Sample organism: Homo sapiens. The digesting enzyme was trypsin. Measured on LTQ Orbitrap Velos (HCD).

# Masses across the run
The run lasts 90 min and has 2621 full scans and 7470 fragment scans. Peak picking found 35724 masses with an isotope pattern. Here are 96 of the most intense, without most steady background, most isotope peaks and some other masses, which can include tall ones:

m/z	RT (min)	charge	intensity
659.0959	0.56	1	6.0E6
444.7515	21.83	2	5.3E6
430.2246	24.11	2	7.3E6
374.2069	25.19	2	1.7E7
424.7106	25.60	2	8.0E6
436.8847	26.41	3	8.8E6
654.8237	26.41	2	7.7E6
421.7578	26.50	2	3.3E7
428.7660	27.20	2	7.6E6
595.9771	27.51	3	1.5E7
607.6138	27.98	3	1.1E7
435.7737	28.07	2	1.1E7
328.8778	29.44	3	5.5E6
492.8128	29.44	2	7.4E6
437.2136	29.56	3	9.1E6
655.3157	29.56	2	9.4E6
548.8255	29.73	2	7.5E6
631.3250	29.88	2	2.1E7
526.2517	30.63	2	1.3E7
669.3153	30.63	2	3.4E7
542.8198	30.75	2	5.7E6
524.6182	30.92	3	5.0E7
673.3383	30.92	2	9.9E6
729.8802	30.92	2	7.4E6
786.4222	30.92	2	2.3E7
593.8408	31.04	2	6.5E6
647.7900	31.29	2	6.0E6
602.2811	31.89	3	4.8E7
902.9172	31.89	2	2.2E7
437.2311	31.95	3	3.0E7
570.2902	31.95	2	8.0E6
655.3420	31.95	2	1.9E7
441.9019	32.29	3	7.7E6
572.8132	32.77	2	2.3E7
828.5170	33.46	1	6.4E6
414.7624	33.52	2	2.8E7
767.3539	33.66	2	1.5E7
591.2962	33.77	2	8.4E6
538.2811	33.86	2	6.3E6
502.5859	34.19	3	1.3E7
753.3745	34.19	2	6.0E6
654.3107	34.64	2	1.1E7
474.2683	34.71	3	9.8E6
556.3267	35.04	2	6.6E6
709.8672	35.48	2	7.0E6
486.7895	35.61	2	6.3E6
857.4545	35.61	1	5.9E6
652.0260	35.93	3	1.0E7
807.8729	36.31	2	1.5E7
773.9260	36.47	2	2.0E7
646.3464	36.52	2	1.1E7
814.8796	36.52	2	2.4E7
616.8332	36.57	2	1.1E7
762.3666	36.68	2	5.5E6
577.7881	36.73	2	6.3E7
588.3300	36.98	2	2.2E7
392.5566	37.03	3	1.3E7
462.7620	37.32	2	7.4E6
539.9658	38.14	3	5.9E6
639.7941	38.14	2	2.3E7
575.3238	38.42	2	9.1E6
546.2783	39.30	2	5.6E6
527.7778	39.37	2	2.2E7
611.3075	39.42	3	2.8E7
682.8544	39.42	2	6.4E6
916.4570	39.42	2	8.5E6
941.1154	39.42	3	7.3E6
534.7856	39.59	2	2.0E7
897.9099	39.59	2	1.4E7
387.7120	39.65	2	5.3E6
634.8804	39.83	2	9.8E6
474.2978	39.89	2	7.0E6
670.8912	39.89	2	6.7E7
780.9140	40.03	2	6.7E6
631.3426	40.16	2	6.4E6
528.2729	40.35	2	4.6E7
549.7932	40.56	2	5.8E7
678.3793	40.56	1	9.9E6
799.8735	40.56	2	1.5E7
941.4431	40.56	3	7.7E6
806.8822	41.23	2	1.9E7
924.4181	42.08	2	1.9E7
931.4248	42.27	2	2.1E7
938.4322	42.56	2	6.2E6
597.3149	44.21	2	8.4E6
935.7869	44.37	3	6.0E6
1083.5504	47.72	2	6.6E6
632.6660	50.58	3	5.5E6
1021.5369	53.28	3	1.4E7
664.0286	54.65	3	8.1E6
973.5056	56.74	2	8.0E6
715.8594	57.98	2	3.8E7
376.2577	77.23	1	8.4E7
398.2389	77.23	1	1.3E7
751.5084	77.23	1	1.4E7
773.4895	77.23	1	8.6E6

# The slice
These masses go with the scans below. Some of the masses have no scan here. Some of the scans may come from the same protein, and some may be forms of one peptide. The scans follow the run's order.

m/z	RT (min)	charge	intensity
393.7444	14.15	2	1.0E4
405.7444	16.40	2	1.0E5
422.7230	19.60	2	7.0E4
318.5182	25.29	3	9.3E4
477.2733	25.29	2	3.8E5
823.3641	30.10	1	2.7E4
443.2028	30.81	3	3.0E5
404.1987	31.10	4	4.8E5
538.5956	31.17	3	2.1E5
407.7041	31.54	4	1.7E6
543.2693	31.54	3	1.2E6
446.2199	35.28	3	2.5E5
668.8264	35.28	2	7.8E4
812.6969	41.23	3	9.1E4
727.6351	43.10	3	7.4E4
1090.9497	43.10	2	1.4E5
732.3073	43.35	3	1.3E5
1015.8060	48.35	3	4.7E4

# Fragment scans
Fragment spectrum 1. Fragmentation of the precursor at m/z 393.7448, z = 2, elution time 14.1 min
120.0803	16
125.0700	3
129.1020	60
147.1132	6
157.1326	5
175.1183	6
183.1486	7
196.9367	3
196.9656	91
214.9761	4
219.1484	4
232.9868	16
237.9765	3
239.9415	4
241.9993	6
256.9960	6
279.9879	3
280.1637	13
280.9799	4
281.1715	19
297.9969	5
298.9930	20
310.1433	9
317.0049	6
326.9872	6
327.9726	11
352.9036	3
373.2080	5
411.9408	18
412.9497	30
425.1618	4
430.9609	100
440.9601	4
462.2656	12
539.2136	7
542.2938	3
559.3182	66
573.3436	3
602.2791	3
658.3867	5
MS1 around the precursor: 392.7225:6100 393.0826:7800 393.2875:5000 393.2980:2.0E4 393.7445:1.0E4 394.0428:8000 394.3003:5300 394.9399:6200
Fragment ions: 175.1183 y1, 462.2656 y4, 559.3182 y5, 280.1637 y5^2, 658.3867 y6, 542.2938 y5-NH3
Proposed peptide: KVPTVSR
Probability correct: 95%
Protein: Vesicle-trafficking protein SEC22b (SEC22B, O75396)

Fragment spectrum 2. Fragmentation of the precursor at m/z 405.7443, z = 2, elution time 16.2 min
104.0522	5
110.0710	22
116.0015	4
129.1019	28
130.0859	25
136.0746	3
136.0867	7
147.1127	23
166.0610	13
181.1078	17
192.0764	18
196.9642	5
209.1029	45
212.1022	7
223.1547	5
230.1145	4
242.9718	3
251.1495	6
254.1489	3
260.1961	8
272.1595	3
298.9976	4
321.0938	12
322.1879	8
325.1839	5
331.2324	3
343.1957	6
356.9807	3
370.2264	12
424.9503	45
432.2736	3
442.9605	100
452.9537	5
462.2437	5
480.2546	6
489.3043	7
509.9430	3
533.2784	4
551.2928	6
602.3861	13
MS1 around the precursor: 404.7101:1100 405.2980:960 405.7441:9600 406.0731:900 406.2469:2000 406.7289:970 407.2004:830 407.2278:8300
Fragment ions: 147.1127 y1, 260.1961 y2, 331.2324 y3, 489.3043 y5, 602.3861 y6, 370.2264 y7^2, 209.1029 b2, 322.1879 b3, 480.2546 b5, 551.2928 b6, 129.1019 y1-H2O, 130.0859 y1-NH3, 462.2437 b5-H2O, 533.2784 b6-H2O, 181.1078 a2, 212.1022 int GTA-H2O, 223.1547 int HL-CO, 230.1145 int GTA, 251.1495 int HL, 254.1489 int LGT-H2O, 272.1595 int LGT, 343.1957 int LGTA, 110.0710 imm H
Proposed peptide: AHLGTALK
Probability correct: 99%
Protein: Small ribosomal subunit protein uS12 (RPS23, P62266)

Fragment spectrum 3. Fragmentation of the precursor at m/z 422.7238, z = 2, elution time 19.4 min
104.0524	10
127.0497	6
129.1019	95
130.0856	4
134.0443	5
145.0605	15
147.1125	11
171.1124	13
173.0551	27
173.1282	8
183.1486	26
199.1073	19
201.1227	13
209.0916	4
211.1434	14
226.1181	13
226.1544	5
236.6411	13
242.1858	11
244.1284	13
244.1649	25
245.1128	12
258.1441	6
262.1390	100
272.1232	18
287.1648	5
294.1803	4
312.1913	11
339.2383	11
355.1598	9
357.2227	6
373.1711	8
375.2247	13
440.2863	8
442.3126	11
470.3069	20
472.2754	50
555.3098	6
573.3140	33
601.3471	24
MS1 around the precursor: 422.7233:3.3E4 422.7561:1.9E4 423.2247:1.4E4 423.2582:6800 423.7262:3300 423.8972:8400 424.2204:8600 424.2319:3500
Fragment ions: 147.1125 y1, 262.1390 y2, 375.2247 y3, 173.0551 b2, 129.1019 y1-H2O, 130.0856 y1-NH3, 244.1284 y2-H2O, 245.1128 y2-NH3, 145.0605 a2
Proposed peptide: GDTPVLDK
Probability correct: 60%
Alternatives: GDTVPLDK, 10%
Two adjacent residues could be the other way round.
Protein: C-Jun-amino-terminal kinase-interacting protein 3 (MAPK8IP3, Q9UPT6), if the peptide is right

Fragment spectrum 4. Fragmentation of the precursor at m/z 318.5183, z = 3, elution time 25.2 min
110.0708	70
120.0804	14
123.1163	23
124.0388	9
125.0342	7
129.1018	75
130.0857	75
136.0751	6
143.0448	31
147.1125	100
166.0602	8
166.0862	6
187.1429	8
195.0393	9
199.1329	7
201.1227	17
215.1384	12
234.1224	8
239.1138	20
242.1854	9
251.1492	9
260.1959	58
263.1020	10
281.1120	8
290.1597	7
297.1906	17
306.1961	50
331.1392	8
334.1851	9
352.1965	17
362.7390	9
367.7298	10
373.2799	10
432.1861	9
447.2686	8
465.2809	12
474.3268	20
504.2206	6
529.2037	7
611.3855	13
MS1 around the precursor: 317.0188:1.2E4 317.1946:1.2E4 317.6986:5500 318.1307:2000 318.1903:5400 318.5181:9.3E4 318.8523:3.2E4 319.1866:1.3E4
Fragment ions: 147.1125 y1, 260.1959 y2, 373.2799 y3, 187.1429 y3^2, 474.3268 y4, 611.3855 y5, 306.1961 y5^2, 362.7390 y6^2, 129.1018 y1-H2O, 130.0857 y1-NH3, 242.1854 y2-H2O, 297.1906 y5-H2O^2, 215.1384 int TL, 239.1138 int HT, 251.1492 int IH, 334.1851 int IHT-H2O, 352.1965 int IHT, 465.2809 int IHTL, 110.0708 imm H
Proposed peptide: NDIHTLLK
Probability correct: 99%
Protein: Eukaryotic translation elongation factor 1 epsilon-1 (EEF1E1, O43324)

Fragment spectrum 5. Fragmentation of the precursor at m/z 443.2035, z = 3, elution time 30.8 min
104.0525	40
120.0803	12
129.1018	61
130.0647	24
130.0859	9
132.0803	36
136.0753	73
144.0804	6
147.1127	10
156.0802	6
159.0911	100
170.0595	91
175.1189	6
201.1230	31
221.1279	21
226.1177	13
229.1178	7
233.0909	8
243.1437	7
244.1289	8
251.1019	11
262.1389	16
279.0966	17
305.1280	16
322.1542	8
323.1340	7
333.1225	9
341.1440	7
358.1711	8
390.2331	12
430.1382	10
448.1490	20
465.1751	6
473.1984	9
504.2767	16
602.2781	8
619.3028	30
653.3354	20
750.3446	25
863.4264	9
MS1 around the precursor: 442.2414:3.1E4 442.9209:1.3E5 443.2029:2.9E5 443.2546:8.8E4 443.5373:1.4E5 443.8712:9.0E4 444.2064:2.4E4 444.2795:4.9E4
Fragment ions: 147.1127 y1, 262.1389 y2, 390.2331 y3, 504.2767 y4, 619.3028 y5, 750.3446 y6, 863.4264 y7, 465.1751 b3, 129.1018 y1-H2O, 130.0859 y1-NH3, 244.1289 y2-H2O, 602.2781 y5-NH3, 322.1542 a2, 201.1230 int DL-CO, 229.1178 int DL, 243.1437 int NK, 251.1019 int YD-CO, 279.0966 int YD, 358.1711 int DNK, 473.1984 int DNKD, 104.0525 imm M, 136.0753 imm Y, 159.0911 imm W
Proposed peptide: WYDLMDNKDK
Probability correct: 99%
Protein: Extended synaptotagmin-1 (ESYT1, Q9BSJ8)

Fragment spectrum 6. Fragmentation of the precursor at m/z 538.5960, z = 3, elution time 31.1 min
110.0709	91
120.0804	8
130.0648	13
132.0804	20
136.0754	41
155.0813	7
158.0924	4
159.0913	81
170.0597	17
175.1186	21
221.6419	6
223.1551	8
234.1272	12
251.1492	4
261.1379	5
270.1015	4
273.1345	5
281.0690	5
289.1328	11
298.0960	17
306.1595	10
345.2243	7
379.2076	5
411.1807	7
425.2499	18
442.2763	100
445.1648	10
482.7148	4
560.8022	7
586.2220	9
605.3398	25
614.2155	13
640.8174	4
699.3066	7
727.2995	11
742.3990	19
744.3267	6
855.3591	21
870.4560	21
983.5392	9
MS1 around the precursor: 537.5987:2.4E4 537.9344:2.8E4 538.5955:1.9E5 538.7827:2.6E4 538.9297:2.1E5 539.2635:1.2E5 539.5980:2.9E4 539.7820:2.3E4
Fragment ions: 175.1186 y1, 345.2243 y3, 442.2763 y4, 221.6419 y4^2, 605.3398 y5, 742.3990 y6, 870.4560 y7, 983.5392 y8, 560.8022 y9^2, 640.8174 y10^2, 744.3267 b5, 158.0924 y1-NH3, 425.2499 y4-NH3, 855.3591 b6-NH3, 306.1595 a2, 155.0813 int PG, 223.1551 int HI-CO, 251.1492 int HI, 270.1015 int C(cam)H-CO, 298.0960 int C(cam)H, 379.2076 int HIQ, 411.1807 int C(cam)HI, 445.1648 int FC(cam)H, 110.0709 imm H, 120.0804 imm F, 136.0754 imm Y, 159.0913 imm W
Proposed peptide: WFC(cam)HIQHYPGIR
Probability correct: 99%
Protein: Eukaryotic translation elongation factor 1 epsilon-1 (EEF1E1, O43324)

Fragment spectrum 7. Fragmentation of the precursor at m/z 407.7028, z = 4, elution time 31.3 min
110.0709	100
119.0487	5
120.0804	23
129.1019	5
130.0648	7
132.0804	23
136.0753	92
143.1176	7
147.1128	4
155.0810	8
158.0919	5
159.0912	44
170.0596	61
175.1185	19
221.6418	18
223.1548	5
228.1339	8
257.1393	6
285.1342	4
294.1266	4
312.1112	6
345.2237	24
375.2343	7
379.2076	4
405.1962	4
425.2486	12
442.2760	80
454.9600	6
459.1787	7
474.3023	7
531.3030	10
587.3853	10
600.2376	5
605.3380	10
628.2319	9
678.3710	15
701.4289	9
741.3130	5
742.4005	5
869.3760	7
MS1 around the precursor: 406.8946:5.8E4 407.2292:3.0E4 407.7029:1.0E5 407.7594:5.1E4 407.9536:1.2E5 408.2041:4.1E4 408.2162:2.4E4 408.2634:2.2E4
Fragment ions: 175.1185 y1, 345.2237 y3, 442.2760 y4, 221.6418 y4^2, 605.3380 y5, 742.4005 y6, 158.0919 y1-NH3, 425.2486 y4-NH3, 869.3760 b6-NH3, 155.0810 int PG, 312.1112 int C(pam)H, 379.2076 int HIQ, 459.1787 int FC(pam)H, 110.0709 imm H, 120.0804 imm F, 136.0753 imm Y, 159.0912 imm W
Proposed peptide: WFC(pam)HIQHYPGIR
Probability correct: 35%
Protein: Eukaryotic translation elongation factor 1 epsilon-1 (EEF1E1, O43324), if the peptide is right

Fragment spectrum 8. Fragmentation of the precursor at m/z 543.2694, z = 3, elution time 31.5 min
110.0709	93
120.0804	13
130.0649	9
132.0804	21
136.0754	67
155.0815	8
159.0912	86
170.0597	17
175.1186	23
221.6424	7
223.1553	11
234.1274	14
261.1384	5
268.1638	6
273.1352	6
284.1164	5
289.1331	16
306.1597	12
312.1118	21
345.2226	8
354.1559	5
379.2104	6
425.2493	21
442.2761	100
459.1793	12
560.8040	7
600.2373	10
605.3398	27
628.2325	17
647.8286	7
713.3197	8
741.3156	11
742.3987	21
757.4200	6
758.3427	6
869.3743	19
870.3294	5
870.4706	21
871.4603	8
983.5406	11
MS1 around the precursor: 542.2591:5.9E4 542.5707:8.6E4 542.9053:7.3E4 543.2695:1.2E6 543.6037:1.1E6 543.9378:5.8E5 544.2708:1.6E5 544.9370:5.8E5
Compared with scan 6, the neutral mass is about 14.02 Da heavier. Recurring here: that scan's y1, y3, y4, y4^2, y5, y6, y8 and y9^2. Shifted by that mass, divided by the ion's charge: that scan's b5 to 758.3427, y10^2 to 647.8286.
Fragment ions: 175.1186 y1, 345.2226 y3, 442.2761 y4, 221.6424 y4^2, 605.3398 y5, 742.3987 y6, 983.5406 y8, 560.8040 y9^2, 647.8286 y10^2, 758.3427 b5, 425.2493 y4-NH3, 869.3743 b6-NH3, 306.1597 a2, 155.0815 int PG, 268.1638 int PGI, 284.1164 int C(pam)H-CO, 312.1118 int C(pam)H, 379.2104 int HIQ, 459.1793 int FC(pam)H, 110.0709 imm H, 120.0804 imm F, 136.0754 imm Y, 159.0912 imm W
Proposed peptide: WFC(pam)HIQHYPGIR
Probability correct: 90%
Protein: Eukaryotic translation elongation factor 1 epsilon-1 (EEF1E1, O43324)

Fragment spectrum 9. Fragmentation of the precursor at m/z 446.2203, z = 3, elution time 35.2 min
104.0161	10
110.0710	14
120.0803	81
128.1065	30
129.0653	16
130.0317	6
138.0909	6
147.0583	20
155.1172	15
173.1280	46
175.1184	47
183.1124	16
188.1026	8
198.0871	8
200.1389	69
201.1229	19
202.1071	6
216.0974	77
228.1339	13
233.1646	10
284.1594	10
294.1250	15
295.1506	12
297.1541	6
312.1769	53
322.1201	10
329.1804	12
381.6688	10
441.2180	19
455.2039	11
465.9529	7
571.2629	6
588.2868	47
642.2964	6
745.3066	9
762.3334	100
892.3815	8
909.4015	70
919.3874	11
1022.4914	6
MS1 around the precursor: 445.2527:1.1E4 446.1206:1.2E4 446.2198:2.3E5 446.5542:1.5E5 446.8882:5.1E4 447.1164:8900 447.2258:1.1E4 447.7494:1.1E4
Fragment ions: 175.1184 y1, 312.1769 y2, 441.2180 y3, 588.2868 y4, 762.3334 y5, 381.6688 y5^2, 909.4015 y6, 455.2039 y6^2, 1022.4914 y7, 201.1229 b2, 295.1506 y2-NH3, 571.2629 y4-NH3, 745.3066 y5-NH3, 892.3815 y6-NH3, 183.1124 b2-H2O, 297.1541 b3-H2O, 173.1280 a2, 188.1026 int TN-CO, 198.0871 int TN-H2O, 200.1389 int NL-CO, 216.0974 int TN, 228.1339 int NL, 294.1250 int FC(pam)-CO, 322.1201 int FC(pam), 329.1804 int TNL, 110.0710 imm H, 120.0803 imm F
Proposed peptide: VTNLFC(pam)FEHR
Probability correct: 90%
Protein: Zinc finger protein-like 1 (ZFPL1, O95159)

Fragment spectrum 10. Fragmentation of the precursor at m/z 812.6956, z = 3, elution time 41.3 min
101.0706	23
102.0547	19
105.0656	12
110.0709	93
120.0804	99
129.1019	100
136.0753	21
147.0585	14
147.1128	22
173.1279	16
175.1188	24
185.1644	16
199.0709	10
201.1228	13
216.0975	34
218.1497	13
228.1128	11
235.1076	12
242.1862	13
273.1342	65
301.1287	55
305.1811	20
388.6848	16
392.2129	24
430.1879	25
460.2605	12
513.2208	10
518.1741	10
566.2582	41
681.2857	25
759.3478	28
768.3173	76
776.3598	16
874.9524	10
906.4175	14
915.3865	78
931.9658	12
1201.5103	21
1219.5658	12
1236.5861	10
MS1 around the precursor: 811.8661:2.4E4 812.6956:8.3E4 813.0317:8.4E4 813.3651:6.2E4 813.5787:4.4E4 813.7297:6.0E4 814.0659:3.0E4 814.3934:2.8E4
Fragment ions: 147.1128 y1, 218.1497 y2, 305.1811 y3, 392.2129 y4, 566.2582 y5, 681.2857 y6, 768.3173 y7, 915.3865 y8, 1201.5103 y11, 242.1862 b2, 759.3478 b7, 906.4175 b8, 129.1019 y1-H2O, 201.1228 y2-NH3, 513.2208 y9-H2O^2, 216.0975 int SQ, 235.1076 int FS, 101.0706 imm Q, 102.0547 imm E, 120.0804 imm F
Proposed peptide: IKSGEEDFESLASQFSDC(pam)SSAK
Probability correct: 90%
Protein: Peptidyl-prolyl cis-trans isomerase NIMA-interacting 1 (PIN1, Q13526)

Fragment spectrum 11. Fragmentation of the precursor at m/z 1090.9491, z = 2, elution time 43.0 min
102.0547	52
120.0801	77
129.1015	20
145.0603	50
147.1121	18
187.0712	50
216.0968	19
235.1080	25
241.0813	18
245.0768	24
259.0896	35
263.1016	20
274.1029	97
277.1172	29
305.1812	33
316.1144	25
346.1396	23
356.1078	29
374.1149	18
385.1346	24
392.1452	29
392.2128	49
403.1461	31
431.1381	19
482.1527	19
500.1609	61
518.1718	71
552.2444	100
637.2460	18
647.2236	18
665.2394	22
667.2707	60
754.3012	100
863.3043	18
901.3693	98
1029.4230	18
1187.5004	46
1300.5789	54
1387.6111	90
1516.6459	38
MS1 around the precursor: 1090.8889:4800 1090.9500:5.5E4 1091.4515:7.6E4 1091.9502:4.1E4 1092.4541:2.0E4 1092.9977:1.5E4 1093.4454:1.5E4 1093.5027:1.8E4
Against scan 10, this peptide measures about 255.18 Da lighter. Shared peaks include scan 10's y1, y3 and y4.
Fragment ions: 147.1121 y1, 305.1812 y3, 392.2128 y4, 552.2444 y5, 667.2707 y6, 754.3012 y7, 901.3693 y8, 1029.4230 y9, 1187.5004 y11, 1300.5789 y12, 1387.6111 y13, 1516.6459 y14, 145.0603 b2, 274.1029 b3, 403.1461 b4, 518.1718 b5, 665.2394 b6, 129.1015 y1-H2O, 385.1346 b4-H2O, 500.1609 b5-H2O, 647.2236 b6-H2O, 863.3043 b8-H2O, 637.2460 a6, 187.0712 int GE, 216.0968 int SQ, 235.1080 int FS, 241.0813 int EE-H2O, 245.0768 int ED, 259.0896 int EE, 263.1016 int DF, 277.1172 int FE, 316.1144 int GEE, 392.1452 int EDF, 431.1381 int GEED, 102.0547 imm E, 120.0801 imm F
Proposed peptide: SGEEDFESLASQFSDC(cam)SSAK
Probability correct: 99%
Protein: Peptidyl-prolyl cis-trans isomerase NIMA-interacting 1 (PIN1, Q13526)

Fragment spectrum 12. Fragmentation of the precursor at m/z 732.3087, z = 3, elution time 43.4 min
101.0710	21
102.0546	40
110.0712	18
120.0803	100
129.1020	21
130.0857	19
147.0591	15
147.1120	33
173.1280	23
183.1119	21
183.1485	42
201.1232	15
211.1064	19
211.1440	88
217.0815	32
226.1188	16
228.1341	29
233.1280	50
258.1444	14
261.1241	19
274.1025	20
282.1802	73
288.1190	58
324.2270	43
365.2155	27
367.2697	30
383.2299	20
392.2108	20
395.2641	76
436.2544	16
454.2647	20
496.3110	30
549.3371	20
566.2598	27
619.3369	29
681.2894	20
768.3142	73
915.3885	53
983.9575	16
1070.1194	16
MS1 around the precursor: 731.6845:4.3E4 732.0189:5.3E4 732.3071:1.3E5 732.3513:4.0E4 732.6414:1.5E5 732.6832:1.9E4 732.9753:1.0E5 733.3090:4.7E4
Fragment ions: 147.1120 y1, 392.2108 y4, 566.2598 y5, 681.2894 y6, 768.3142 y7, 915.3885 y8, 274.1025 b3, 129.1020 y1-H2O, 130.0857 y1-NH3, 201.1232 y2-NH3, 101.0710 imm Q, 102.0546 imm E, 120.0803 imm F
Proposed peptide: SGEEDFESLASQFSDC(pam)SSAK
Probability correct: 40%
Protein: Peptidyl-prolyl cis-trans isomerase NIMA-interacting 1 (PIN1, Q13526), if the peptide is right

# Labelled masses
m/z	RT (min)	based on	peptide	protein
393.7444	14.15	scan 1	KVPTVSR	SEC22B
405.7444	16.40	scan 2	AHLGTALK	RPS23
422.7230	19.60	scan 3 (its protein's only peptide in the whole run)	GDTPVLDK (uncertain)	MAPK8IP3, if the peptide is right (rests on one peptide)
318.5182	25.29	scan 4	NDIHTLLK	EEF1E1
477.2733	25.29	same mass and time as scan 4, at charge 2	NDIHTLLK	EEF1E1
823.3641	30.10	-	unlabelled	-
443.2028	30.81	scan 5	WYDLMDNKDK	ESYT1
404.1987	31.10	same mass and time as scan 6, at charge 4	WFC(cam)HIQHYPGIR	EEF1E1
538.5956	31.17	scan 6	WFC(cam)HIQHYPGIR	EEF1E1
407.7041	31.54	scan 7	WFC(pam)HIQHYPGIR (only a guess)	EEF1E1, if the peptide is right
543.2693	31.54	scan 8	WFC(pam)HIQHYPGIR	EEF1E1
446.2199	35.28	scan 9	VTNLFC(pam)FEHR	ZFPL1
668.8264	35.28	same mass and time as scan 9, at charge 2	VTNLFC(pam)FEHR	ZFPL1
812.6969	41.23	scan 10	IKSGEEDFESLASQFSDC(pam)SSAK	PIN1
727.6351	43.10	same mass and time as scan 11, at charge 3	SGEEDFESLASQFSDC(cam)SSAK	PIN1
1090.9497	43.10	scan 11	SGEEDFESLASQFSDC(cam)SSAK	PIN1
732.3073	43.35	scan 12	SGEEDFESLASQFSDC(pam)SSAK (only a guess)	PIN1, if the peptide is right
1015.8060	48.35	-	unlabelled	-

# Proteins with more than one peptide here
- Scans 4, 6 and 8: 2 peptides of Eukaryotic translation elongation factor 1 epsilon-1 (EEF1E1, O43324). These scans cover residues 89-96 and 145-156 of its 174 residues. Scan 7 may belong here too.
- Scans 10 and 11: 2 peptides of Peptidyl-prolyl cis-trans isomerase NIMA-interacting 1 (PIN1, Q13526). These scans cover residues 96-117 of its 163 residues. Scan 12 may belong here too.